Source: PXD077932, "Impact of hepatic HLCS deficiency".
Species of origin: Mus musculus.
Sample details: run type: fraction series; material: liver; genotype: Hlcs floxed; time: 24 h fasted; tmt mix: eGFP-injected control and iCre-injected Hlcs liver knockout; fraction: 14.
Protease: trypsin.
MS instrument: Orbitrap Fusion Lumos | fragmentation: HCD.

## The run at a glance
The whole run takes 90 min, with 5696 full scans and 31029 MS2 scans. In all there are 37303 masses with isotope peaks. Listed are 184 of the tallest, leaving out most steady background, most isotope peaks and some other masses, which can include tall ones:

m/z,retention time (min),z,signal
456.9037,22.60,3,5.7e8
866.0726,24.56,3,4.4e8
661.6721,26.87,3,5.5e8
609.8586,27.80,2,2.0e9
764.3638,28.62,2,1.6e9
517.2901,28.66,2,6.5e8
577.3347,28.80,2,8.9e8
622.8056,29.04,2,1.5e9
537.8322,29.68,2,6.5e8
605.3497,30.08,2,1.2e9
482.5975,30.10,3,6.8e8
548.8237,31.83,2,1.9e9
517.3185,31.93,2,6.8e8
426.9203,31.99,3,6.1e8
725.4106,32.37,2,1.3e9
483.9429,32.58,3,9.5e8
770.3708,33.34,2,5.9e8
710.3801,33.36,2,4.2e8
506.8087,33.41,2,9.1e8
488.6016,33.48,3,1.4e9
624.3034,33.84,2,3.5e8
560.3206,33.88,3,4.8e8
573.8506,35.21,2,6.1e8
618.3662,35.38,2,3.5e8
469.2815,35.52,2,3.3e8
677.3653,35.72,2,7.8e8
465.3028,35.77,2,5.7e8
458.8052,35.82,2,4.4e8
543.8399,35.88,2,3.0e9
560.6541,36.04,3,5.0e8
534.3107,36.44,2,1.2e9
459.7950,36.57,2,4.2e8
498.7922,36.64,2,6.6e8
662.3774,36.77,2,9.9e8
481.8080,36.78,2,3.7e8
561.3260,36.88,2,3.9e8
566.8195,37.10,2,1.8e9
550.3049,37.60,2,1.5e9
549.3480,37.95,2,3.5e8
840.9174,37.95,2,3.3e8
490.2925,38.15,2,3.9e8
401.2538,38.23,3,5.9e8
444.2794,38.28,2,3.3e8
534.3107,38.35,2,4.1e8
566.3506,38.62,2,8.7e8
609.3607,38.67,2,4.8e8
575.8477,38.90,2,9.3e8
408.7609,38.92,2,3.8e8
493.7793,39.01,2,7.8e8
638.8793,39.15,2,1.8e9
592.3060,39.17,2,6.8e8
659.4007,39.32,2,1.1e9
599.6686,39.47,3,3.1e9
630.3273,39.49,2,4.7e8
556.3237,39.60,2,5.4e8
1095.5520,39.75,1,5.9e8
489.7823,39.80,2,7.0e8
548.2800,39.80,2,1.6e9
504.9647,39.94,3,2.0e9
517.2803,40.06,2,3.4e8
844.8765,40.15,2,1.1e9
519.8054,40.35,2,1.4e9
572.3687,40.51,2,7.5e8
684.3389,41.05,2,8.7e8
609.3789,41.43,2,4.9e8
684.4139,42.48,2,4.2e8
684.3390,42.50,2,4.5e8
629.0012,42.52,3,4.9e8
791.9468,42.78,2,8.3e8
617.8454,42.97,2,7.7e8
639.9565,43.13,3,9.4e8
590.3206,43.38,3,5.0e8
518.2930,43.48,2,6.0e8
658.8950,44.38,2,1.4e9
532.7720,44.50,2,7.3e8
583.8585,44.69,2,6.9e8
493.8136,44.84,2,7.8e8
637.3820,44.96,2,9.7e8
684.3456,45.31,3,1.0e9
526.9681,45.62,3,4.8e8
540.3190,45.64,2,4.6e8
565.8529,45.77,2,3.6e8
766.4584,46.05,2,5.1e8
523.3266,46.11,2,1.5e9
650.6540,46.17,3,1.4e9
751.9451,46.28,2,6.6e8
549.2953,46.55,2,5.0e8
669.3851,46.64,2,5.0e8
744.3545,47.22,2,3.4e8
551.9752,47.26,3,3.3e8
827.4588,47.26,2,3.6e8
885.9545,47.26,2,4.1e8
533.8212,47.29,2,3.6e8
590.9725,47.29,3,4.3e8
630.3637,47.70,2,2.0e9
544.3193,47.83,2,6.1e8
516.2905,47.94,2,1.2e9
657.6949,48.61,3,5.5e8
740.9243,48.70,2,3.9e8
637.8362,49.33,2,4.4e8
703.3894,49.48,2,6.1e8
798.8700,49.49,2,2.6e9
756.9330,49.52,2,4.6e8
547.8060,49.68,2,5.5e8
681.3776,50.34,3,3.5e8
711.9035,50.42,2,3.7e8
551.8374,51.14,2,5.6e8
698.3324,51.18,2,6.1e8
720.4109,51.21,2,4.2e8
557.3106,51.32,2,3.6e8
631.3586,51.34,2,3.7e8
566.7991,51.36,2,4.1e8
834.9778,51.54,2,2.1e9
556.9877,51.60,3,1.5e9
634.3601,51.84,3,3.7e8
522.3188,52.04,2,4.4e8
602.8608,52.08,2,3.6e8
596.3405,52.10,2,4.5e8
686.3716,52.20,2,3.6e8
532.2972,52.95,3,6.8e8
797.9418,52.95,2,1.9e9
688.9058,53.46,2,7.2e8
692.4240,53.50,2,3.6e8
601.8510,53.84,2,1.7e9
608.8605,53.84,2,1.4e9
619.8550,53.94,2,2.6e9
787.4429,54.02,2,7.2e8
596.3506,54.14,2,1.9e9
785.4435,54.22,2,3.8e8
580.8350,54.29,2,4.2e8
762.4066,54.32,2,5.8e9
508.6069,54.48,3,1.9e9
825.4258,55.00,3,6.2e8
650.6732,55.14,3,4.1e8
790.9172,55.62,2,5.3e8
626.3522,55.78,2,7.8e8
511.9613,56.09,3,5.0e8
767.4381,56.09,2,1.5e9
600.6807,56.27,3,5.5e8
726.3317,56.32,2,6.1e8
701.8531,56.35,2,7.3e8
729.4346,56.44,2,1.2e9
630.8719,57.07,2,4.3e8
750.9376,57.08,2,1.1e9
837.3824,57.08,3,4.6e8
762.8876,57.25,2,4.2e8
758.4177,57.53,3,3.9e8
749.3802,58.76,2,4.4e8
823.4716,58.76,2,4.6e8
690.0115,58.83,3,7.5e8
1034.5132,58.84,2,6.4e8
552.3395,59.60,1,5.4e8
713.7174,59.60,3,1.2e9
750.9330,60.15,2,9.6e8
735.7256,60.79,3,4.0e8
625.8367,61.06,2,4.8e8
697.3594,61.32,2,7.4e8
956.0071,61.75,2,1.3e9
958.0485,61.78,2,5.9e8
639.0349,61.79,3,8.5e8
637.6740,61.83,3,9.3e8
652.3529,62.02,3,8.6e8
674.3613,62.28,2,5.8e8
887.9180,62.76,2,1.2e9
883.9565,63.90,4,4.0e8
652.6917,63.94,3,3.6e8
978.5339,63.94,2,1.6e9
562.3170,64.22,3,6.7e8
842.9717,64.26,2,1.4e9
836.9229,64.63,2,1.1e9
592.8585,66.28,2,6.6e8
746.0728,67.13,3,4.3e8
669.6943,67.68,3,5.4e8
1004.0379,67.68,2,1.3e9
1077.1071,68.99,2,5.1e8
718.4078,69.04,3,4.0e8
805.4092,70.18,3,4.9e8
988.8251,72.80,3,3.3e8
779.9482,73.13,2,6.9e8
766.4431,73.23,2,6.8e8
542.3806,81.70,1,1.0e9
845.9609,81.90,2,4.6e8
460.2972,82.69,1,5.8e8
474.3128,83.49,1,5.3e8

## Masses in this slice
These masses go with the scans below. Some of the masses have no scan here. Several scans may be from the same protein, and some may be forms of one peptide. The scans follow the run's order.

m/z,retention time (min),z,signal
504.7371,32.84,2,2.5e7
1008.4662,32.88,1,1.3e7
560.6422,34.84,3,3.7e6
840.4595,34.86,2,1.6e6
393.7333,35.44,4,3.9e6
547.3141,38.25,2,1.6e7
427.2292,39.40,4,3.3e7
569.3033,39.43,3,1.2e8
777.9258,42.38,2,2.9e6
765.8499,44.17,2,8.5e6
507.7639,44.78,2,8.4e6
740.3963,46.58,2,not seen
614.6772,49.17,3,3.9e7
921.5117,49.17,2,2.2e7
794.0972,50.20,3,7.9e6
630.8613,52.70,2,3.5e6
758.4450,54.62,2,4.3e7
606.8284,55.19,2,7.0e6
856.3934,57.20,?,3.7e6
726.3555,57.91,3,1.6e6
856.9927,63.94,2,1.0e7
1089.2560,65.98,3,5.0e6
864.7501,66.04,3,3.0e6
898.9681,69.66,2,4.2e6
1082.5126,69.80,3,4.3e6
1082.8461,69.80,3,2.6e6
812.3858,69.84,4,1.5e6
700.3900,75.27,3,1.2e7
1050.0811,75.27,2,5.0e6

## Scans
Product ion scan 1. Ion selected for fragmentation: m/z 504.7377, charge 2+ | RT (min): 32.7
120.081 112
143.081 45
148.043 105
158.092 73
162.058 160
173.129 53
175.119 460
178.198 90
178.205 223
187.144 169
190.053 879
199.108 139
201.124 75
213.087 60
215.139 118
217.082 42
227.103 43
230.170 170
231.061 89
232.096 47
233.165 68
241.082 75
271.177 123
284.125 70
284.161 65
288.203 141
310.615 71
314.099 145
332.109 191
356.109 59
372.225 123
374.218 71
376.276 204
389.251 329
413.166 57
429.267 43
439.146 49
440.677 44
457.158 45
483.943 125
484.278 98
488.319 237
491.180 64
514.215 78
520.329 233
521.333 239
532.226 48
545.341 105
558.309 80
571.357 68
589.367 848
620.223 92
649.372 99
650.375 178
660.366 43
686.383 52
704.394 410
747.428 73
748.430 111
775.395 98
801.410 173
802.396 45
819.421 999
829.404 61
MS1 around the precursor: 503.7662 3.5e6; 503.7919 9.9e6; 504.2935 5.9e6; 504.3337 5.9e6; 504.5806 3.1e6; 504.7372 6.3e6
Assigned peaks: 819.421 is y7+, 190.053 is b1+, 175.119 is y1+, 704.394 is y6+, 488.319 is y4+, 332.109 is int. DES, 801.410 is y7-H2O+, 162.058 is a1+, 314.099 is int. DES-H2O, 288.203 is y2+, 271.177 is y2-NH3+, 241.082 is b2-CH4SO+, 158.092 is y1-NH3+, 686.383 is y6-H2O+, 802.396 is y7-NH3+, 457.158 is b4-CH4SO+
Shortlist:
#1 (+42.01)-M(+15.99)DESSILR, probability 98%
From: non-specific serine/threonine protein kinase (Mast4, A0A668KMA1)

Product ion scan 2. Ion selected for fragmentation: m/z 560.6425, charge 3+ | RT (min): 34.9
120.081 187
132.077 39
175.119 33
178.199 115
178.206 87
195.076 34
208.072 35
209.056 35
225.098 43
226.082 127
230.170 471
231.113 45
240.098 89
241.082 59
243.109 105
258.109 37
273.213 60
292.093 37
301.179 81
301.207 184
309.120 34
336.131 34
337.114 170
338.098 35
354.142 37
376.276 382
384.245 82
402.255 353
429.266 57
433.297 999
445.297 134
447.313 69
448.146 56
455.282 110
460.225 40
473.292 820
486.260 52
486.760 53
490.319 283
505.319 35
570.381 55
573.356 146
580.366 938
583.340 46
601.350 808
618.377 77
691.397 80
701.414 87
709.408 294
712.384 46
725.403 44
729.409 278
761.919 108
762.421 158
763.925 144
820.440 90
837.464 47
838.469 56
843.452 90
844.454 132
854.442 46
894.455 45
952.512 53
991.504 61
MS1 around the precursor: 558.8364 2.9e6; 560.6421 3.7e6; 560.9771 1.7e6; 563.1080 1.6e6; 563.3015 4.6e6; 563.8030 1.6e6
Assigned peaks: 433.297 is y2+, 580.366 is y3+, 473.292 is b3+, 601.350 is b4+, 230.170 is cleaved tag, 376.276 is y1+, 402.255 is b2+, 709.408 is y4+, 729.409 is b5+, 120.081 is imm(F), 301.207 is b1+, 573.356 is a4+, 445.297 is a3+, 455.282 is b3-H2O+, 243.109 is int. QN, 820.440 is y5-NH3+, 843.452 is b6+, 240.098 is int. QE-H2O, 701.414 is a5+, 384.245 is b2-H2O+, 691.397 is y4-H2O+, 273.213 is a1+, 837.464 is y5+, 712.384 is b5-NH3+, 583.340 is b4-H2O+, 258.109 is int. QE
Shortlist:
#1 (+229.16)-ATAQQNQEFGK(+229.16), probability 99%
From: 182 kDa tankyrase-1-binding protein (Tnks1bp1, P58871)

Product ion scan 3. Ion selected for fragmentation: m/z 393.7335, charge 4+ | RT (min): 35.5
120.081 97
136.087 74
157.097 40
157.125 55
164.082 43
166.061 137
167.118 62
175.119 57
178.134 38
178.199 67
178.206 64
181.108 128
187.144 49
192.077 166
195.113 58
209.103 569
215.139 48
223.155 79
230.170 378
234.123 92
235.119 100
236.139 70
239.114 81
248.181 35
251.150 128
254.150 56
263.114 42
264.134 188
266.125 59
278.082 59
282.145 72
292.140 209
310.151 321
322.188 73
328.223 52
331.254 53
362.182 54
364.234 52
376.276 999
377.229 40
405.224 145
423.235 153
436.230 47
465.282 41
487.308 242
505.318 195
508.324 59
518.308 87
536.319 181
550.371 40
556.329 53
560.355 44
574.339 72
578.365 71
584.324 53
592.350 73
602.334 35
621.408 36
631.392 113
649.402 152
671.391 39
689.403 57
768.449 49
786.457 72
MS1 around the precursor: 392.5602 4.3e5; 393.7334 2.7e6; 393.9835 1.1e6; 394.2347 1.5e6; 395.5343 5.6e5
Assigned peaks: 376.276 is y1+, 209.103 is b2+, 230.170 is cleaved tag, 310.151 is b3+, 487.308 is y2-H2O+, 292.140 is b3-H2O+, 505.318 is y2+, 264.134 is int. PPS-H2O, 536.319 is b5+, 423.235 is b4+, 649.402 is b6+, 405.224 is b4-H2O+, 251.150 is int. LH, 181.108 is a2+, 631.392 is b6-H2O+, 235.119 is int. HP, 518.308 is b5-H2O+, 239.114 is int. HT, 223.155 is int. LH-CO, 592.350 is y3+, 786.457 is b7+, 574.339 is y3-H2O+, 282.145 is int. PPS, 167.118 is int. PP-CO, 508.324 is a5+, 195.113 is int. PP, 689.403 is y4+, 364.234 is int. ILH, 328.223 is int. TLI, 768.449 is b7-H2O+, 187.144 is int. TL-CO, 215.139 is int. TL, 465.282 is int. HTLI, 671.391 is y4-H2O+, 621.408 is a6+
Shortlist:
#1 AHTLILHPPSEK(+229.16), probability 99%
From: Endoplasmic reticulum transmembrane helix translocase (Atp13a1, Q9EPE9)

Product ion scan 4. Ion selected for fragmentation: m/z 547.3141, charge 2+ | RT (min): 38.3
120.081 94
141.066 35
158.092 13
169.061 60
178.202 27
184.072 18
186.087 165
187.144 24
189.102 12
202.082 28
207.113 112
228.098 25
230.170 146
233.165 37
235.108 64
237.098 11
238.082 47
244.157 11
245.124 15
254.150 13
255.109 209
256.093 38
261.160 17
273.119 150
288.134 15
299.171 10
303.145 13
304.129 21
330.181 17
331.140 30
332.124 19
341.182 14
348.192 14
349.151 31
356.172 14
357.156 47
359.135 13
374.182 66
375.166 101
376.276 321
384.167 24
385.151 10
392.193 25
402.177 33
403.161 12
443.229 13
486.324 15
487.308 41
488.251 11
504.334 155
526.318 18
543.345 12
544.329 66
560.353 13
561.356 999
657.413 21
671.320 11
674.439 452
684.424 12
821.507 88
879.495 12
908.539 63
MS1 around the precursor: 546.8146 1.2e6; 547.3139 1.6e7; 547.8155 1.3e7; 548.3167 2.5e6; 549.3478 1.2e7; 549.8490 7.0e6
Assigned peaks: 561.356 is y3+, 674.439 is y4+, 376.276 is y1+, 255.109 is b3-H2O+, 186.087 is b2+, 504.334 is y2+, 273.119 is b3+, 230.170 is cleaved tag, 207.113 is int. SF-CO, 120.081 is imm(F), 821.507 is y5+, 544.329 is y3-NH3+, 235.108 is int. SF, 908.539 is y6+, 169.061 is b2-NH3+, 487.308 is y2-NH3+, 256.093 is b3-NH3+, 233.165 is int. FL-CO, 402.177 is b4-H2O+, 349.151 is int. NSF, 331.140 is int. NSF-H2O, 202.082 is int. NS, 657.413 is y4-NH3+, 184.072 is int. NS-H2O, 261.160 is int. FL, 330.181 is int. SFL-H2O, 486.324 is y2-H2O+, 245.124 is a3+, 348.192 is int. SFL, 158.092 is a2+, 543.345 is y3-H2O+, 403.161 is b4-NH3+, 299.171 is int. LGQ
Shortlist:
#1 ANSFLGQK(+229.16), probability 99%
From: Complement C4-B (C4b, P01029) (or a close relative)

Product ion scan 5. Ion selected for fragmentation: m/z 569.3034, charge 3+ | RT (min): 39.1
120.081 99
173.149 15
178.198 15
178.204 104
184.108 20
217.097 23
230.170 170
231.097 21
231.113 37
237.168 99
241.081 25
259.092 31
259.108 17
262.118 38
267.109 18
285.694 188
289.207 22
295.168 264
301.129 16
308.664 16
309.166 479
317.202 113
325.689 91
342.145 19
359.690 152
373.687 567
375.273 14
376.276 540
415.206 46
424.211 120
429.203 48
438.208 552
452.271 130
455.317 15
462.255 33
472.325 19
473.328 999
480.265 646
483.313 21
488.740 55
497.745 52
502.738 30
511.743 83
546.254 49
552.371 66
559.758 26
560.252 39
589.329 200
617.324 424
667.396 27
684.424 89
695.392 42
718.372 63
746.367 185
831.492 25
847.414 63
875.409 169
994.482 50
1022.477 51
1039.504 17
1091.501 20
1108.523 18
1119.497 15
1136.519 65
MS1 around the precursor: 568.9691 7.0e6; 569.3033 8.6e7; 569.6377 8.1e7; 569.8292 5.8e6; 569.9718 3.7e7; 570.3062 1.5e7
Assigned peaks: 473.328 is y2+, 480.265 is b2+, 373.687 is b4++, 438.208 is b5++, 376.276 is y1+, 309.166 is b3++, 617.324 is b3+, 589.329 is a3+, 285.694 is y3++, 746.367 is b4+, 230.170 is cleaved tag, 875.409 is b5+, 452.271 is a2+, 317.202 is b1+, 120.081 is imm(F), 237.168 is y2++, 684.424 is y4+, 511.743 is b6++, 552.371 is y3-H2O+, 1136.519 is b7+, 847.414 is a5+, 718.372 is a4+, 1022.477 is b6+, 994.482 is a6+, 429.203 is b5-H2O++, 560.252 is b7-NH3++, 262.118 is int. FN, 462.255 is b2-H2O+, 259.092 is int. EE, 502.738 is b6-H2O++, 667.396 is y4-NH3+, 559.758 is b7-H2O++, 241.081 is int. EE-H2O, 831.492 is y5+, 289.207 is a1+, 231.097 is int. EE-CO, 1108.523 is a7+, 267.109 is int. HE, 301.129 is int. YH, 455.317 is y2-H2O+, 1119.497 is b7-NH3+
Shortlist:
#1 (+229.16)-SYHEEFNPPK(+229.16), probability 99%
From: Adenylate kinase 2, mitochondrial (Ak2, Q9WTP6)

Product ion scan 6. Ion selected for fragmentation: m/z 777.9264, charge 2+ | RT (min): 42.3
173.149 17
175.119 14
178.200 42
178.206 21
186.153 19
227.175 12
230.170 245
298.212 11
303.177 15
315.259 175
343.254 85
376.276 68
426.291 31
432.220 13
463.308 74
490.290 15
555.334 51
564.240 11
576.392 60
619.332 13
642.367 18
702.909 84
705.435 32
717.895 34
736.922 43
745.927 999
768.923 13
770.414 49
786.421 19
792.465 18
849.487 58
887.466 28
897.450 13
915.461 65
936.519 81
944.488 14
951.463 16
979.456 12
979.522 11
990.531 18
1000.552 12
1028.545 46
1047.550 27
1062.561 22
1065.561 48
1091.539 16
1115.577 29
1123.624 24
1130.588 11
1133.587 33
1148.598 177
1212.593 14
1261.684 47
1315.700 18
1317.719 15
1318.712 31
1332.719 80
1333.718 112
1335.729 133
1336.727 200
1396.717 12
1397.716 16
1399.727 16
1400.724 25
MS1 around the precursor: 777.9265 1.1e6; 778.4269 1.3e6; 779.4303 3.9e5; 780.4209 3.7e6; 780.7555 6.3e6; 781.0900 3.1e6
Assigned peaks: 745.927 is p-CH4SO++, 230.170 is cleaved tag, 1148.598 is y9-CH4SO+, 315.259 is a1+, 343.254 is b1+, 936.519 is y7+, 463.308 is y2+, 376.276 is y1+, 915.461 is b7-CH4SO+, 576.392 is y3+, 849.487 is y6+, 555.334 is b3-CH4SO+, 1065.561 is y8+, 1028.545 is b8-CH4SO+, 705.435 is y4+, 426.291 is b2-CH4SO+, 1115.577 is b9-CH4SO+, 1047.550 is y8-H2O+, 786.421 is b6-CH4SO+, 642.367 is b4-CH4SO+, 792.465 is y5+, 951.463 is a7+, 490.290 is b2+, 1212.593 is y9+, 768.923 is p-H2O++, 619.332 is b3+, 979.456 is b7+
Shortlist:
#1 (+229.16)-IM(+15.99)ESGSELSK(+229.16), probability 99%
From: CCR4-NOT transcription complex subunit 9 (Cnot9, Q9JKY0)

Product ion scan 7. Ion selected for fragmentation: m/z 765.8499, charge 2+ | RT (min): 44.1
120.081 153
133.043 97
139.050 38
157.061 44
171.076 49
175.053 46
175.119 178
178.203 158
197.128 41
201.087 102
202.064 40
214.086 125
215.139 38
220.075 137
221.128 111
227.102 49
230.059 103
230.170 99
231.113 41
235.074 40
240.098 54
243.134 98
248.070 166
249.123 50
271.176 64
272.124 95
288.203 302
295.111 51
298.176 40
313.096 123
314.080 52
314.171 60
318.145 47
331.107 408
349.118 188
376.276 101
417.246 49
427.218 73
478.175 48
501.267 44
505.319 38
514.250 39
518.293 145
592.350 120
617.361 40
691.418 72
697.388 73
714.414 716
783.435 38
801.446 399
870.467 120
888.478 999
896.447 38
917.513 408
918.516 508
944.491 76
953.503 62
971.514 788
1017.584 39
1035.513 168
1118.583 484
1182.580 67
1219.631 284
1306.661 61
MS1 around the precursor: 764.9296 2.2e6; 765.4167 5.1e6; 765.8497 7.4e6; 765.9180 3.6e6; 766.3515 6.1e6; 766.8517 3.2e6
Assigned peaks: 888.478 is y8+, 971.514 is y9-CH4SO+, 714.414 is y6+, 1118.583 is y10-CH4SO+, 331.107 is b3-H2O+, 801.446 is y7+, 288.203 is y2+, 1219.631 is y11-CH4SO+, 349.118 is b3+, 175.119 is y1+, 1035.513 is y9+, 248.070 is b2+, 120.081 is imm(F), 518.293 is y4+, 220.075 is a2+, 870.467 is y8-H2O+, 221.128 is int. TF-CO, 230.059 is b2-H2O+, 243.134 is int. EL, 133.043 is a1+, 272.124 is int. SSP, 697.388 is y6-NH3+, 427.218 is int. PVTE, 1182.580 is y10+, 271.176 is y2-NH3+, 1306.661 is y12-CH4SO+, 295.111 is int. FM(+15.99), 249.123 is int. TF, 417.246 is y3+, 478.175 is b4-H2O+, 501.267 is y4-NH3+, 231.113 is int. TF-H2O, 197.128 is int. PV, 298.176 is int. PVT, 235.074 is int. M(+15.99)S, 617.361 is y5+, 215.139 is int. EL-CO, 783.435 is y7-H2O+
Shortlist:
#1 C(+57.02)STFM(+15.99)SSPVTELR, probability 99%
From: Oxygen-dependent coproporphyrinogen-III oxidase, mitochondrial (Cpox, P36552)

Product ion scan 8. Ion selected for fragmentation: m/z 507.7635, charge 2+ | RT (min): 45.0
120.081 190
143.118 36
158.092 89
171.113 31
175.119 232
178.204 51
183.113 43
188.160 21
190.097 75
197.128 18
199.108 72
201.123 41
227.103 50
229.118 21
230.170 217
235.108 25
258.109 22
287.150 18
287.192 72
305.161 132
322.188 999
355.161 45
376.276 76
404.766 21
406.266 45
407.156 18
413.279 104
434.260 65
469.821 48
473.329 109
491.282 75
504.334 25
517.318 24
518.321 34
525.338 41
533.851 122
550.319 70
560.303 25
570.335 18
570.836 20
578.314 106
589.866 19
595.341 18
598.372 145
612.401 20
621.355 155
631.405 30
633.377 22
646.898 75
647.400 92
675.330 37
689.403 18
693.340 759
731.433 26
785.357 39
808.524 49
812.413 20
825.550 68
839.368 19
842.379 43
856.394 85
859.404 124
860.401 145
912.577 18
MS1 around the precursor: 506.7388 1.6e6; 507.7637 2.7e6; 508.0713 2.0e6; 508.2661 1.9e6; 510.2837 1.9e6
Assigned peaks: 322.188 is y2+, 693.340 is b5+, 175.119 is y1+, 230.170 is cleaved tag, 120.081 is imm(F), 305.161 is y2-NH3+, 578.314 is b4+, 158.092 is y1-NH3+, 491.282 is b3+, 287.192 is b1+, 550.319 is a4+, 434.260 is b2+, 406.266 is a2+, 675.330 is b5-H2O+, 560.303 is b4-H2O+, 407.156 is int. FGSD
Shortlist:
#1 (+229.16)-GFGSDFR, probability 99%
From: Beta-hexosaminidase subunit beta (Hexb, P20060)

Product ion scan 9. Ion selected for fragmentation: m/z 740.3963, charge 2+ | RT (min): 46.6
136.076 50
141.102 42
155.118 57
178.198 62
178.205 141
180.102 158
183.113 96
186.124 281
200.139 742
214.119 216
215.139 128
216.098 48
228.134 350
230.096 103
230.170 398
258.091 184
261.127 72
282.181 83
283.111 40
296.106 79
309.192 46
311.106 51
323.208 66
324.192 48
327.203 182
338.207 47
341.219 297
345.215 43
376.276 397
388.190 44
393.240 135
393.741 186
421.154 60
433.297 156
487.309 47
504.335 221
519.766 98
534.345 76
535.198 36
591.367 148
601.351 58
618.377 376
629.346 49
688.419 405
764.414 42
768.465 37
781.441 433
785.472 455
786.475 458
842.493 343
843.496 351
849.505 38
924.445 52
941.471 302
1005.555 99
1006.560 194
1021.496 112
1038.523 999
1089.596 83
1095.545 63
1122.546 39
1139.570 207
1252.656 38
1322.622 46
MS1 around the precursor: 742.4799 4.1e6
Assigned peaks: 1038.523 is y6+, 200.139 is a2+, 781.441 is y4+, 230.170 is cleaved tag, 376.276 is y1+, 618.377 is y3+, 228.134 is b2+, 941.471 is y5+, 341.219 is b3+, 504.335 is y2+, 1139.570 is y7+, 258.091 is int. PC(+57.02), 215.139 is int. LT, 1021.496 is y6-NH3+, 230.096 is int. PC(+57.02)-CO, 519.766 is y6++, 323.208 is b3-H2O+, 421.154 is int. PC(+57.02)Y, 601.351 is y3-NH3+, 924.445 is y5-NH3+, 136.076 is imm(Y), 324.192 is b3-NH3+, 487.309 is y2-NH3+, 764.414 is y4-NH3+, 1122.546 is y7-NH3+, 1252.656 is y8+, 535.198 is int. PC(+57.02)YN
Shortlist:
#1 NLLTPC(+57.02)YNQK(+229.16), probability 99%
From: Beta-hexosaminidase subunit beta (Hexb, P20060)

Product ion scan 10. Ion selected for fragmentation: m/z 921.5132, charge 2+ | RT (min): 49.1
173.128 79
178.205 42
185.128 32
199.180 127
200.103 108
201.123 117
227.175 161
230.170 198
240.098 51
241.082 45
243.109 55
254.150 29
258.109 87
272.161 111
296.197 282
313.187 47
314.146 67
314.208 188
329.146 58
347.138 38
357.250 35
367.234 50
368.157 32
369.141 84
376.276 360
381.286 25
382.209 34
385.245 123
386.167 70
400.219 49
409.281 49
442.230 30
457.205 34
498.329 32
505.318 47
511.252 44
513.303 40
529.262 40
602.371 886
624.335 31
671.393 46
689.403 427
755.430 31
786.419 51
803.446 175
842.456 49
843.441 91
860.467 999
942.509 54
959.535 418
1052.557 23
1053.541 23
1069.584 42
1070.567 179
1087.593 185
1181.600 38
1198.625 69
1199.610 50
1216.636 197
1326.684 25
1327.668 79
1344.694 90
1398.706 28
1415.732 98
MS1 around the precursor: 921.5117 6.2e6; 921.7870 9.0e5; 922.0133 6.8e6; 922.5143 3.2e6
Assigned peaks: 860.467 is y6+, 602.371 is y3+, 689.403 is y4+, 959.535 is y7+, 376.276 is y1+, 296.197 is b3-H2O+, 230.170 is cleaved tag, 1216.636 is y9+, 314.208 is b3+, 1087.593 is y8+, 1070.567 is y8-NH3+, 803.446 is y5+, 227.175 is b2+, 199.180 is a2+, 385.245 is int. LSLA, 201.123 is int. LS, 272.161 is int. SLA, 200.103 is int. AQ, 1415.732 is y11+, 843.441 is y6-NH3+, 1344.694 is y10+, 258.109 is int. QE, 1327.668 is y10-NH3+, 173.128 is int. LS-CO, 386.167 is int. QEQ, 1198.625 is y9-H2O+, 329.146 is int. AQE, 942.509 is y7-NH3+, 786.419 is y5-NH3+, 240.098 is int. QE-H2O, 1199.610 is y9-NH3+, 400.219 is int. SLAQ, 842.456 is y6-H2O+, 409.281 is b4-H2O+, 505.318 is y2+, 313.187 is int. LAQ, 671.393 is y4-H2O+, 1069.584 is y8-H2O+, 457.205 is int. AQEQ, 368.157 is int. QEQ-H2O, 185.128 is int. LA, 498.329 is b5+, 755.430 is b7+, 442.230 is int. LAQE, 254.150 is int. SLA-H2O, 1398.706 is y11-NH3+, 1326.684 is y10-H2O+
Shortlist:
#1 ILSLAQEQVGNSPEK(+229.16), probability 99%
From: Complement C4-B (C4b, P01029) (or a close relative)

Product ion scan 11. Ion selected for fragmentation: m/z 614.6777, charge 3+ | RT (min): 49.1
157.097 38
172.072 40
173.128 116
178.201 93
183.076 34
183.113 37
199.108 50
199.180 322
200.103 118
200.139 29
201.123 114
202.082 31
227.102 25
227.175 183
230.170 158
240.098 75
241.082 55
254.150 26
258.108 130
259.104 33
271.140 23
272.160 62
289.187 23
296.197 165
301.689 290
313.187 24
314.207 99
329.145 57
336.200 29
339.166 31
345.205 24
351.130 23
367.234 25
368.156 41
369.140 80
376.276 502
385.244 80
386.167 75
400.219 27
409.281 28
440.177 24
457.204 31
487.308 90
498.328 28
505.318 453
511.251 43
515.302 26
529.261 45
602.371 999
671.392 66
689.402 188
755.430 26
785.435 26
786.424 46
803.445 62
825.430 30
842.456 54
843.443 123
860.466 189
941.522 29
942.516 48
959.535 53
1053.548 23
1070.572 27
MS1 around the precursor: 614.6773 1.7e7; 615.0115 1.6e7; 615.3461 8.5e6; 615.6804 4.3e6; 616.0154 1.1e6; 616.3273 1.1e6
Same neutral mass as scan 10, at another charge and at about the same time. Shared peaks include that scan's b7+, y1+, y2+, y3+, y4+, y5+, y6+ and y7+.
Assigned peaks: 602.371 is y3+, 376.276 is y1+, 505.318 is y2+, 199.180 is a2+, 301.689 is y3++, 860.466 is y6+, 689.402 is y4+, 227.175 is b2+, 296.197 is b3-H2O+, 230.170 is cleaved tag, 258.108 is int. QE, 843.443 is y6-NH3+, 200.103 is int. AQ, 173.128 is int. LS-CO, 201.123 is int. LS, 314.207 is b3+, 487.308 is y2-H2O+, 385.244 is int. LSLA, 386.167 is int. QEQ, 240.098 is int. QE-H2O, 671.392 is y4-H2O+, 803.445 is y5+, 272.160 is int. SLA, 329.145 is int. AQE, 842.456 is y6-H2O+, 959.535 is y7+, 199.108 is int. PE-CO, 942.516 is y7-NH3+, 786.424 is y5-NH3+, 368.156 is int. QEQ-H2O, 172.072 is int. GN, 157.097 is int. VG, 183.113 is int. LS-H2O, 259.104 is int. GNS, 457.204 is int. AQEQ, 202.082 is int. NS, 941.522 is y7-H2O+, 336.200 is y4-H2O++, 409.281 is b4-H2O+, 498.328 is b5+, 400.219 is int. SLAQ, 1070.572 is y8-NH3+, 755.430 is b7+, 785.435 is y5-H2O+, 254.150 is int. SLA-H2O, 227.102 is int. PE, 345.205 is y4++, 313.187 is int. LAQ, 271.140 is int. VGN
Shortlist:
#1 ILSLAQEQVGNSPEK(+229.16), probability 99%
From: Complement C4-B (C4b, P01029) (or a close relative)

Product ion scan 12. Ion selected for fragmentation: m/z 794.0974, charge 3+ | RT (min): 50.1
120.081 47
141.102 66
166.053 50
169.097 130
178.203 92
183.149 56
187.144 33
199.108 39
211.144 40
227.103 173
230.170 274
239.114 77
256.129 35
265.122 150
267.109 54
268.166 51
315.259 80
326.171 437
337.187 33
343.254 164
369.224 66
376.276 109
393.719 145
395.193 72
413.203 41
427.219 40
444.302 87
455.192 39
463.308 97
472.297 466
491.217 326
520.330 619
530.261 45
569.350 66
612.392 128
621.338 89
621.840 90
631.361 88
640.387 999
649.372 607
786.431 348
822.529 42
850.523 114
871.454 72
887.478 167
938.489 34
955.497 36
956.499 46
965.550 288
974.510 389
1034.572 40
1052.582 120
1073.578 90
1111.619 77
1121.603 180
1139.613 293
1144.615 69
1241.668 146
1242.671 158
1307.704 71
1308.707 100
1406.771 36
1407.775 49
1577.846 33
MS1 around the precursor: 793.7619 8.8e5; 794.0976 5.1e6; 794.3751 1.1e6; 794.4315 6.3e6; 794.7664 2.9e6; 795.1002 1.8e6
Assigned peaks: 640.387 is b4+, 520.330 is y3+, 649.372 is y4+, 472.297 is b2+, 326.171 is int. PLD, 974.510 is y7+, 786.431 is y5+, 1139.613 is b9+, 965.550 is b7+, 230.170 is cleaved tag, 1121.603 is b9-H2O+, 227.103 is int. EP, 887.478 is y6+, 343.254 is b1+, 1242.671 is y10+ M+1, 1241.668 is y10+, 393.719 is y5++, 169.097 is int. PA, 612.392 is a4+, 1052.582 is b8+, 850.523 is b6+, 376.276 is y1+, 1308.707 is b11+ M+1, 463.308 is y2+, 621.840 is y10++ M+1, 1073.578 is y8+, 621.338 is y10++, 631.361 is y4-H2O+, 444.302 is a2+, 315.259 is a1+, 1111.619 is a9+, 239.114 is int. TH, 395.193 is int. EPAP, 1307.704 is b11+, 1144.615 is y9+, 569.350 is b3+, 141.102 is int. PA-CO, 183.149 is int. PL-CO, 267.109 is int. HE, 268.166 is int. PAV, 1407.775 is b12+ M+1, 956.499 is y7-H2O+, 822.529 is a6+, 413.203 is int. PLDS, 211.144 is int. PL, 1034.572 is b8-H2O+, 199.108 is int. EP-CO, 1406.771 is b12+, 256.129 is int. SPA
Shortlist:
#1 (+229.16)-LEPAPLDSSPAVSTHEGSK(+229.16), probability 99%
From: N-acylglucosamine 2-epimerase (Renbp, P82343)

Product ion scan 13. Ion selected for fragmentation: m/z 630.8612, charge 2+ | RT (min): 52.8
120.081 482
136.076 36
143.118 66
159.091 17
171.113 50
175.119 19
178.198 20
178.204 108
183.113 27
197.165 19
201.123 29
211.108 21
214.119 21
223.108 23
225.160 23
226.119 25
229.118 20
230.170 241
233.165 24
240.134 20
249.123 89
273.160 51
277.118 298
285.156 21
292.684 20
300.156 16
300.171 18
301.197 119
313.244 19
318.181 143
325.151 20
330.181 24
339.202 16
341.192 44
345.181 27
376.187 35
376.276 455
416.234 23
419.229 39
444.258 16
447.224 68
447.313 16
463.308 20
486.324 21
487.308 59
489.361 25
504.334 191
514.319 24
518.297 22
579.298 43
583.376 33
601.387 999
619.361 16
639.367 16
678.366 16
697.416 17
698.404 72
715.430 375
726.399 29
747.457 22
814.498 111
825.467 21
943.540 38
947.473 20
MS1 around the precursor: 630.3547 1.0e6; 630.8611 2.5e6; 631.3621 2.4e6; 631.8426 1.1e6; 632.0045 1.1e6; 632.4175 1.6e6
Assigned peaks: 601.387 is y3+, 120.081 is imm(F), 376.276 is y1+, 715.430 is y4+, 277.118 is int. FE, 230.170 is cleaved tag, 504.334 is y2+, 318.181 is b3+, 814.498 is y5+, 249.123 is int. FE-CO, 698.404 is y4-NH3+, 447.224 is b4+, 143.118 is a2+, 487.308 is y2-NH3+, 171.113 is b2+, 419.229 is a4+, 943.540 is y6+, 376.187 is int. FEV, 583.376 is y3-H2O+, 201.123 is int. EV-CO, 226.119 is int. PQ, 486.324 is y2-H2O+, 211.108 is int. EV-H2O, 214.119 is int. VN, 229.118 is int. EV, 300.171 is b3-H2O+, 697.416 is y4-H2O+
Shortlist:
#1 GLFEVNPQK(+229.16), probability 99%
From: Adipocyte plasma membrane-associated protein (Apmap, Q9D7N9)

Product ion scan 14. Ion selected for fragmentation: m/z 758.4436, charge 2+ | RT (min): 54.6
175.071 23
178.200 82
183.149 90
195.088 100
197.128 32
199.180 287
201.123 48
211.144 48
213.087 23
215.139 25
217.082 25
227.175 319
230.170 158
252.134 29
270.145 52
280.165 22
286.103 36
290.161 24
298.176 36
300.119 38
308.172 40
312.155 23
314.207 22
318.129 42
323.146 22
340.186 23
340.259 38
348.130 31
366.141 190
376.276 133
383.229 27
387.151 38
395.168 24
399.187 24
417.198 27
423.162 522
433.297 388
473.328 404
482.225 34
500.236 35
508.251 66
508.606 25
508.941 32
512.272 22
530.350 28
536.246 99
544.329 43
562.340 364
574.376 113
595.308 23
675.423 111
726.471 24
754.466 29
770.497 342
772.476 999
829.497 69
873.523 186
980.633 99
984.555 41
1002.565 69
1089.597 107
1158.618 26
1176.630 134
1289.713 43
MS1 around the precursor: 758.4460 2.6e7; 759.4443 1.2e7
Assigned peaks: 772.476 is y5+, 433.297 is y2+, 562.340 is y3+, 227.175 is b2+, 199.180 is a2+, 873.523 is y6+, 230.170 is cleaved tag, 1176.630 is y9+, 376.276 is y1+, 675.423 is y4+, 1089.597 is y8+, 183.149 is int. PI-CO, 1002.565 is y7+, 201.123 is int. LS, 211.144 is int. PI, 1289.713 is y10+, 544.329 is y3-H2O+, 318.129 is int. SET, 984.555 is y7-H2O+, 340.259 is b3+, 300.119 is int. SET-H2O, 754.466 is y5-H2O+, 417.198 is int. LSSE, 1158.618 is y9-H2O+, 217.082 is int. SE, 175.071 is int. SS, 340.186 is int. PIE, 314.207 is int. LLS
Shortlist:
#1 LLLSSETPIEGK(+229.16), probability 99%
From: Adipocyte plasma membrane-associated protein (Apmap, Q9D7N9)

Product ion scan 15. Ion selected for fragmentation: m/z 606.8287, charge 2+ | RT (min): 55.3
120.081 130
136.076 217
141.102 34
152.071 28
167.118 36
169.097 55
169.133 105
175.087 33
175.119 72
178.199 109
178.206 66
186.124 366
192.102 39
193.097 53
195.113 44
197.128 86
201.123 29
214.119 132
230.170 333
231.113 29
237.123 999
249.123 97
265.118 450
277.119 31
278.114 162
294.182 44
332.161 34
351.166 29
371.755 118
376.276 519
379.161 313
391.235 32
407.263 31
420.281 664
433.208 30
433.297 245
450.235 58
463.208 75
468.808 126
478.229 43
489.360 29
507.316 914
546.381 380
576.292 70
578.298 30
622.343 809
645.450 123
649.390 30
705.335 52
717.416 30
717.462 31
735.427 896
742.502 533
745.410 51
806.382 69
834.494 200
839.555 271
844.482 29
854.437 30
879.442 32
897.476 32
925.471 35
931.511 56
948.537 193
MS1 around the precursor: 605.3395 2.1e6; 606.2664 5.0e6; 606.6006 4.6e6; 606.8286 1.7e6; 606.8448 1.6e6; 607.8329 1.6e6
Assigned peaks: 237.123 is a2+, 507.316 is y2+, 735.427 is y4+, 622.343 is y3+, 376.276 is y1+, 265.118 is b2+, 186.124 is int. NV-CO, 230.170 is cleaved tag, 379.161 is b3+, 136.076 is imm(Y), 834.494 is y5+, 948.537 is y6+, 278.114 is int. YN, 214.119 is int. NV, 450.235 is a4+, 931.511 is y6-NH3+, 478.229 is b4+, 717.416 is y4-H2O+, 351.166 is a3+
Shortlist:
#1 TYNVLDMK(+229.16), probability 99%
From: Complement C4-B (C4b, P01029) (or a close relative)

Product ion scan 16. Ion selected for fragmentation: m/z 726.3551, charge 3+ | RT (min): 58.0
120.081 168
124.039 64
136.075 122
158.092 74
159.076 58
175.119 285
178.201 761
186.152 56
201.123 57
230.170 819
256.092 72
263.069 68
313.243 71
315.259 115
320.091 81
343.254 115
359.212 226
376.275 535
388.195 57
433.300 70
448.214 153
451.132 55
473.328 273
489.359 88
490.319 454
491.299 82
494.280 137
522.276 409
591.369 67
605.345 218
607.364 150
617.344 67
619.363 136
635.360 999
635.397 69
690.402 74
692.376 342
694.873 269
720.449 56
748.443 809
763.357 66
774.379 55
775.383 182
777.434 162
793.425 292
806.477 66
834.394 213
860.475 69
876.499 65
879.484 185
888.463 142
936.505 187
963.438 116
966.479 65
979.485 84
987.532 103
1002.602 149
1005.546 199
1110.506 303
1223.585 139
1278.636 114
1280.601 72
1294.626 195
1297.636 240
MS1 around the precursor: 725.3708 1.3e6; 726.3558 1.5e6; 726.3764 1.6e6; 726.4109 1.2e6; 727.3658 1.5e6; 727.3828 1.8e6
Assigned peaks: 635.360 is b3+, 230.170 is cleaved tag, 748.443 is b4+, 376.275 is y1+, 490.319 is y2+, 522.276 is b2+, 692.376 is y4+, 793.425 is y5+, 359.212 is b1+, 605.345 is y3+, 936.505 is b6+, 879.484 is b5+, 607.364 is a3+, 494.280 is a2+, 136.075 is imm(Y), 979.485 is y7+, 320.091 is int. GM(+15.99)D, 263.069 is int. M(+15.99)D, 617.344 is b3-H2O+, 720.449 is a4+, 451.132 is int. MGM(+15.99)D
Shortlist:
#1 (+229.16)-EYLIMGM(+15.99)DGETSDNK(+229.16), probability 99%
From: Complement C4-B (C4b, P01029) (or a close relative)

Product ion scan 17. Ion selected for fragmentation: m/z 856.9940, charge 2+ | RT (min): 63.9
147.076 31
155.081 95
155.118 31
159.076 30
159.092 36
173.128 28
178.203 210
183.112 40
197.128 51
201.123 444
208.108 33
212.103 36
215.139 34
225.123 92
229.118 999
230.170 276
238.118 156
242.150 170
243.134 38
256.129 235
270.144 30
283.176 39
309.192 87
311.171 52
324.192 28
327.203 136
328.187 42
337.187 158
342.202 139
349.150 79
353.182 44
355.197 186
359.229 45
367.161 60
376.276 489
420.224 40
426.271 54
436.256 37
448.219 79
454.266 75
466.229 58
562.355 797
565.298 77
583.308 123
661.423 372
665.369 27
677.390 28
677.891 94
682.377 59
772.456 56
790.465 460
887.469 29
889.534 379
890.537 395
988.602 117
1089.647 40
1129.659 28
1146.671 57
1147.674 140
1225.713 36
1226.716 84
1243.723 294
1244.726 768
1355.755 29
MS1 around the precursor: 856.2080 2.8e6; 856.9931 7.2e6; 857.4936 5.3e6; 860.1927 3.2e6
Assigned peaks: 229.118 is b2+, 562.355 is y2+, 376.276 is y1+, 790.465 is y4+, 201.123 is a2+, 890.537 is y5+ M+1, 889.534 is y5+, 661.423 is y3+, 1243.723 is y9+, 230.170 is cleaved tag, 256.129 is int. PGT, 355.197 is int. PGTV, 242.150 is int. LQ, 238.118 is int. PGT-H2O, 342.202 is b3+, 583.308 is int. PGTVVE, 988.602 is y6+, 155.081 is int. PG, 225.123 is int. EL-H2O, 454.266 is int. PGTVV, 1146.671 is y8+, 772.456 is y4-H2O+, 328.187 is int. VVE, 1089.647 is y7+, 243.134 is int. EL, 159.092 is imm(W), 1225.713 is y9-H2O+, 215.139 is int. EL-CO, 159.076 is int. GT, 677.390 is y10-H2O++, 324.192 is b3-H2O+
Shortlist:
#1 VELQPGTVVEVWK(+229.16), probability 99%
From: Beta-hexosaminidase subunit beta (Hexb, P20060)

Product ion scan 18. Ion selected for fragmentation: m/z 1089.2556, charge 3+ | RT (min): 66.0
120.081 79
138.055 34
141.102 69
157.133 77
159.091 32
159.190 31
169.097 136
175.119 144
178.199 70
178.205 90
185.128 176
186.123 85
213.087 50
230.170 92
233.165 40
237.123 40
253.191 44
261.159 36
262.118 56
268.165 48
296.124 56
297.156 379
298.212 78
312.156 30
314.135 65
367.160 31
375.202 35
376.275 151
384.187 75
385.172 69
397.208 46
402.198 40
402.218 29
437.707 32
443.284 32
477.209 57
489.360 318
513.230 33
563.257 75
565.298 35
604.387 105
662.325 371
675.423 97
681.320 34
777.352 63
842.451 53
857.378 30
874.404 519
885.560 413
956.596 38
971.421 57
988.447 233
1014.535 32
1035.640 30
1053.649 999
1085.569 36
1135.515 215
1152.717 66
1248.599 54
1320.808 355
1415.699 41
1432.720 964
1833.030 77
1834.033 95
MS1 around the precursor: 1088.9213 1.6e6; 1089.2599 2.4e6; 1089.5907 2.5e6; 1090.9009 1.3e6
Assigned peaks: nothing assigned
Shortlist: unidentified

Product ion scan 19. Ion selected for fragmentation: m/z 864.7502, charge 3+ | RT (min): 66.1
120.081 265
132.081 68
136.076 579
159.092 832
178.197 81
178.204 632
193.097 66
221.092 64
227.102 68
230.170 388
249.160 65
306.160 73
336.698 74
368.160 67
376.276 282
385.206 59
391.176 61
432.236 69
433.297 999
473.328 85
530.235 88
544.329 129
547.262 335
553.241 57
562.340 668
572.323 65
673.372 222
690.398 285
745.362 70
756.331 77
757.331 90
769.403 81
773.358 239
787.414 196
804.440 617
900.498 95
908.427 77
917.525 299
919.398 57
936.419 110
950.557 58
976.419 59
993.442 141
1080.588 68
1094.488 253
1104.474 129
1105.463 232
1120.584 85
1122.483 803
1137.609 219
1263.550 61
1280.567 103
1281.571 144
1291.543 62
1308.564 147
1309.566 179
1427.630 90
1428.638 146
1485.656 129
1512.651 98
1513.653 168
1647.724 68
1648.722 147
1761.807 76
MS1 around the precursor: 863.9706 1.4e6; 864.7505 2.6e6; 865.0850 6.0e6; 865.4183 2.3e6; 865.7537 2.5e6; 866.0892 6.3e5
Assigned peaks: 433.297 is y2+, 159.092 is imm(W), 1122.483 is b9+, 562.340 is y3+, 804.440 is y5+, 136.076 is imm(Y), 230.170 is cleaved tag, 547.262 is b4+, 917.525 is y6+, 690.398 is y4+, 376.276 is y1+, 120.081 is imm(F), 1094.488 is a9+, 773.358 is b6+, 1105.463 is b9-NH3+, 673.372 is y4-NH3+, 1137.609 is y8+, 787.414 is y5-NH3+, 1309.566 is b10+ M+1, 1513.653 is b12+ M+1, 1308.564 is b10+, 1281.571 is a10+ M+1, 993.442 is b8+, 1104.474 is b9-H2O+, 544.329 is y3-H2O+, 936.419 is b7+, 1280.567 is a10+, 1512.651 is b12+, 900.498 is y6-NH3+, 530.235 is b4-NH3+, 1120.584 is y8-NH3+, 756.331 is b6-NH3+, 908.427 is a7+, 336.698 is y4-H2O++, 745.362 is a6+, 432.236 is b3+, 1080.588 is y7+, 227.102 is int. PE, 368.160 is int. FGY, 193.097 is int. YG-CO, 221.092 is int. YG, 1291.543 is b10-NH3+, 391.176 is int. WFG, 976.419 is b8-NH3+, 919.398 is b7-NH3+
Shortlist:
#1 QFRDPEYGEWFGYLNQEGK(+229.16), probability 99%
From: N-acylglucosamine 2-epimerase (Renbp, P82343)

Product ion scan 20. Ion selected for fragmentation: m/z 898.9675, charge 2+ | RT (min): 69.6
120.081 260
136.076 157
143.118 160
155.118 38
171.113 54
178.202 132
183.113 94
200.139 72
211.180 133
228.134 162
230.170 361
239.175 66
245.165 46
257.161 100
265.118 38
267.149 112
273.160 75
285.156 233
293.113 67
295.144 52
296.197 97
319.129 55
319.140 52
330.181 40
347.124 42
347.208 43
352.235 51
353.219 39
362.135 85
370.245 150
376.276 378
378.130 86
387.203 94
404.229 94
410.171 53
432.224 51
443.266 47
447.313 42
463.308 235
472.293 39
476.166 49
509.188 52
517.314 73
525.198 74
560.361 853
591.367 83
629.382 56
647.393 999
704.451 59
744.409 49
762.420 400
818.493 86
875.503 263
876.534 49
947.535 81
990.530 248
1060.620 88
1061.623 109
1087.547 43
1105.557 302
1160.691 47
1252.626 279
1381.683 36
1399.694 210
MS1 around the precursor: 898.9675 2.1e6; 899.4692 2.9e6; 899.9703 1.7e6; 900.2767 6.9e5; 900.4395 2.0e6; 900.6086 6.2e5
Assigned peaks: 647.393 is y4+, 560.361 is y3+, 762.420 is y5+, 376.276 is y1+, 230.170 is cleaved tag, 1105.557 is y8+, 1252.626 is y9+, 875.503 is y6+, 120.081 is imm(F), 990.530 is y7+, 463.308 is y2+, 285.156 is b4+, 1399.694 is y10+, 228.134 is b3+, 143.118 is a2+, 267.149 is int. FF-CO, 257.161 is a4+, 378.130 is int. FDD, 525.198 is int. FFDD, 200.139 is a3+, 629.382 is y4-H2O+, 171.113 is b2+, 410.171 is int. FFD, 295.144 is int. FF, 744.409 is y5-H2O+, 1087.547 is y8-H2O+, 1381.683 is y10-H2O+
Shortlist:
#1 GIGGIFFDDLDSPSK(+229.16), probability 99%
From: Oxygen-dependent coproporphyrinogen-III oxidase, mitochondrial (Cpox, P36552)

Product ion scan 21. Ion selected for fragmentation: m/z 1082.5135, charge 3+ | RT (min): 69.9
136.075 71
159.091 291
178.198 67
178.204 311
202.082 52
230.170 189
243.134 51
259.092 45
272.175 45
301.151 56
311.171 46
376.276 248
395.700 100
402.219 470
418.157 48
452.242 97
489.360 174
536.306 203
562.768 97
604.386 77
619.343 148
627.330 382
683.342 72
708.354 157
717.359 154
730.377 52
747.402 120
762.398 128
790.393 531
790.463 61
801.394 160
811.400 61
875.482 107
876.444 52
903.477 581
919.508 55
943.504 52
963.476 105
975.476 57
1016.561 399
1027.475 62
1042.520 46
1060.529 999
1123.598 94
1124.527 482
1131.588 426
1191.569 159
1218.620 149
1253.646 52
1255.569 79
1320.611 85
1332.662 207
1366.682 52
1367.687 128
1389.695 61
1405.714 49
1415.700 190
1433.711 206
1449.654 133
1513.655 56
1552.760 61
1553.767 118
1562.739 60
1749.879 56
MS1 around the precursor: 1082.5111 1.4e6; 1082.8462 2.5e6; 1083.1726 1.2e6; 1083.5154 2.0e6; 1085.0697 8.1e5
Assigned peaks: 1060.529 is y7-CH4SO+, 903.477 is b6+, 790.393 is b5+, 1124.527 is y7+, 402.219 is b2+, 1131.588 is b8+, 1016.561 is b7+, 627.330 is b4+, 159.091 is imm(W), 376.276 is y1+, 1332.662 is b10+, 1433.711 is b11+, 536.306 is y2+, 1415.700 is b11-H2O+, 230.170 is cleaved tag, 1191.569 is y8-CH4SO+, 1218.620 is b9+, 619.343 is y3-CH4SO+, 1449.654 is y10-CH4SO+, 762.398 is a5+, 747.402 is y4-CH4SO+, 875.482 is a6+, 963.476 is y6-CH4SO+, 562.768 is y7++, 1320.611 is y9-CH4SO+, 1255.569 is y8+, 683.342 is y3+, 136.075 is imm(Y), 1027.475 is y6+, 811.400 is y4+, 1562.739 is y11-CH4SO+, 1513.655 is y10+, 876.444 is y5-CH4SO+, 730.377 is int. PQYLLD, 202.082 is int. SN, 243.134 is int. IE, 1405.714 is a11+, 418.157 is int. DSNT, 259.092 is int. EE
Shortlist:
#1 (+229.16)-GDPQYLLDSNTWIEEMPSEQM(+15.99)C(+57.02)K(+229.16), probability 99%
From: Complement C4-B (C4b, P01029) (or a close relative)

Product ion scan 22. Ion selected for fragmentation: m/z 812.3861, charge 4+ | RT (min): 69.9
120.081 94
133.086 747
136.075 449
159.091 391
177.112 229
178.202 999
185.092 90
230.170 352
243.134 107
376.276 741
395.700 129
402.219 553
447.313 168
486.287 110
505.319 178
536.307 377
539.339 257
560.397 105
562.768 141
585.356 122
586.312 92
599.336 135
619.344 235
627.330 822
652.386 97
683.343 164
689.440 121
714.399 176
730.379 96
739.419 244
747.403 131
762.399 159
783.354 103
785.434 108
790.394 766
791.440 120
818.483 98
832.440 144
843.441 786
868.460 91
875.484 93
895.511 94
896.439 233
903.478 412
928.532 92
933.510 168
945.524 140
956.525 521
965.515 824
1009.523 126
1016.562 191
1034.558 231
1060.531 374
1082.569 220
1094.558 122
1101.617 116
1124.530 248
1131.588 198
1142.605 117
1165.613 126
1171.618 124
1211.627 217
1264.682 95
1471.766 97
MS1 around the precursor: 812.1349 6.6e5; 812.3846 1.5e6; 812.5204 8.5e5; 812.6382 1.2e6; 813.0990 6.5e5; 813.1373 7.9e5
Assigned peaks: 627.330 is b4+, 790.394 is b5+, 376.276 is y1+, 402.219 is b2+, 136.075 is imm(Y), 903.478 is b6+, 159.091 is imm(W), 536.307 is y2+, 1060.531 is y7-CH4SO+, 230.170 is cleaved tag, 1124.530 is y7+, 619.344 is y3-CH4SO+, 1131.588 is b8+, 1016.562 is b7+, 683.343 is y3+, 762.399 is a5+, 562.768 is y7++, 599.336 is a4+, 747.403 is y4-CH4SO+, 730.379 is int. PQYLLD, 875.484 is a6+
Shortlist:
#1 (+229.16)-GDPQYLLDSNTWIEEMPSEQM(+15.99)C(+57.02)K(+229.16) selected as M+1, probability 90%
From: Complement C4-B (C4b, P01029) (or a close relative)

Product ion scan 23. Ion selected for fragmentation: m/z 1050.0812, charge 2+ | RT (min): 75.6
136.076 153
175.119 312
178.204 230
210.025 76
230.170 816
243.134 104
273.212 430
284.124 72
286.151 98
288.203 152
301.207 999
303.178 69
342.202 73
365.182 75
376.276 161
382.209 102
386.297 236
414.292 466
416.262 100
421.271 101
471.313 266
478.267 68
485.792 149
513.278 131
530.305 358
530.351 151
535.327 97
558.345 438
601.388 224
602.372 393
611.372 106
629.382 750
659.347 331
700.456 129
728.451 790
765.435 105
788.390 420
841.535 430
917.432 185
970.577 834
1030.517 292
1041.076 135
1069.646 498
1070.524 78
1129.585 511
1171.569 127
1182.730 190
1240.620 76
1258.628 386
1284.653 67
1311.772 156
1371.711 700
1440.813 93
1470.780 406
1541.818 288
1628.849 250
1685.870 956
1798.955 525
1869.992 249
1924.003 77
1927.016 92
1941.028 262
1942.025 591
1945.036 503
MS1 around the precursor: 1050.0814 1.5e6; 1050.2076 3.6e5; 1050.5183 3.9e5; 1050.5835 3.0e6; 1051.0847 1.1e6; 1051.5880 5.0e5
Assigned peaks: 301.207 is b1+, 1685.870 is y15+, 970.577 is b8+, 230.170 is cleaved tag, 728.451 is b6+, 629.382 is b5+, 1371.711 is y11+, 1798.955 is y16+, 1129.585 is y9+, 1069.646 is b9+, 414.292 is b2+, 558.345 is b4+, 273.212 is a1+, 841.535 is b7+, 788.390 is y6+, 1470.780 is y12+, 1258.628 is y10+, 530.305 is y4+, 659.347 is y5+, 175.119 is y1+, 1030.517 is y8+, 1541.818 is y13+, 471.313 is b3+, 1628.849 is y14+, 386.297 is a2+, 601.388 is a5+, 1182.730 is b10+, 917.432 is y7+, 1311.772 is b11+, 530.351 is a4+, 1041.076 is p-H2O++, 513.278 is y4-NH3+, 700.456 is a6+, 611.372 is b5-H2O+, 243.134 is int. LE, 416.262 is y3+, 286.151 is y2-NH3+, 1440.813 is b12+, 1240.620 is y10-H2O+, 342.202 is int. VLE, 303.178 is y2+
Shortlist:
#1 (+229.16)-AIGSAVLEVIEEENLQR, probability 99%
From: Alanine--glyoxylate aminotransferase 2, mitochondrial (Agxt2, Q3UEG6)

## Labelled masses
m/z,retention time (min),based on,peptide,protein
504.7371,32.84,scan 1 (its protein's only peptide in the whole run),(+42.01)-M(+15.99)DESSILR,Mast4 (rests on one peptide)
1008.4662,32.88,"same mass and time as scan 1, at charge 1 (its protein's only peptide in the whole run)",(+42.01)-M(+15.99)DESSILR,Mast4 (rests on one peptide)
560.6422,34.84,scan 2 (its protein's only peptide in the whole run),(+229.16)-ATAQQNQEFGK(+229.16),Tnks1bp1 (rests on one peptide)
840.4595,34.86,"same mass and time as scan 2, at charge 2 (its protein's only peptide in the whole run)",(+229.16)-ATAQQNQEFGK(+229.16),Tnks1bp1 (rests on one peptide)
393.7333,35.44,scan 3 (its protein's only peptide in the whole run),AHTLILHPPSEK(+229.16),Atp13a1 (rests on one peptide)
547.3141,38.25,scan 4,ANSFLGQK(+229.16),C4b (or a close relative)
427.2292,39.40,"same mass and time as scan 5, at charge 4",(+229.16)-SYHEEFNPPK(+229.16),Ak2
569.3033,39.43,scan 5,(+229.16)-SYHEEFNPPK(+229.16),Ak2
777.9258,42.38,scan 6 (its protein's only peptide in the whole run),(+229.16)-IM(+15.99)ESGSELSK(+229.16),Cnot9 (rests on one peptide)
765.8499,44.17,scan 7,C(+57.02)STFM(+15.99)SSPVTELR,Cpox
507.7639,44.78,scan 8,(+229.16)-GFGSDFR,Hexb
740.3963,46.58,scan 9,NLLTPC(+57.02)YNQK(+229.16),Hexb
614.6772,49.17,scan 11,ILSLAQEQVGNSPEK(+229.16),C4b (or a close relative)
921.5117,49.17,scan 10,ILSLAQEQVGNSPEK(+229.16),C4b (or a close relative)
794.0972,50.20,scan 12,(+229.16)-LEPAPLDSSPAVSTHEGSK(+229.16),Renbp
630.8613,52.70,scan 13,GLFEVNPQK(+229.16),Apmap
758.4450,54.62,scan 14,LLLSSETPIEGK(+229.16),Apmap
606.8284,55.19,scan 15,TYNVLDMK(+229.16),C4b (or a close relative)
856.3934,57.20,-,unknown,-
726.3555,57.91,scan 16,(+229.16)-EYLIMGM(+15.99)DGETSDNK(+229.16),C4b (or a close relative)
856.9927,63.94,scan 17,VELQPGTVVEVWK(+229.16),Hexb
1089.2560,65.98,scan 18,unknown,-
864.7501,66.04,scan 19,QFRDPEYGEWFGYLNQEGK(+229.16),Renbp
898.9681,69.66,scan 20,GIGGIFFDDLDSPSK(+229.16),Cpox
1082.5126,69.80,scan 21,(+229.16)-GDPQYLLDSNTWIEEMPSEQM(+15.99)C(+57.02)K(+229.16),C4b (or a close relative)
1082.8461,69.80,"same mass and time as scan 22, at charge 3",(+229.16)-GDPQYLLDSNTWIEEMPSEQM(+15.99)C(+57.02)K(+229.16) selected as M+1,C4b (or a close relative)
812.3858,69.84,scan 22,(+229.16)-GDPQYLLDSNTWIEEMPSEQM(+15.99)C(+57.02)K(+229.16) selected as M+1,C4b (or a close relative)
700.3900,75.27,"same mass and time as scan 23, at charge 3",(+229.16)-AIGSAVLEVIEEENLQR,Agxt2
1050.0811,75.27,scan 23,(+229.16)-AIGSAVLEVIEEENLQR,Agxt2

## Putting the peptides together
- Scans 4, 10, 11, 15, 16, 21 and 22: 5 peptides of Complement C4-B (C4b, P01029). These scans cover residues 1081-1095, 1171-1178, 1379-1386 and 1676-1713 of its 1738 residues. Each could also come from a close relative.
- Scans 7 and 20: 2 peptides of Oxygen-dependent coproporphyrinogen-III oxidase, mitochondrial (Cpox, P36552). These scans cover residues 116-128 and 322-336 of its 443 residues.
- Scans 8, 9 and 17: 3 peptides of Beta-hexosaminidase subunit beta (Hexb, P20060). These scans cover residues 283-292, 354-360 and 392-404 of its 536 residues.
- Scans 12 and 19: 2 peptides of N-acylglucosamine 2-epimerase (Renbp, P82343). These scans cover residues 349-367 and 401-419 of its 419 residues.
- Scans 13 and 14: 2 peptides of Adipocyte plasma membrane-associated protein (Apmap, Q9D7N9). These scans cover residues 170-178 and 183-194 of its 415 residues.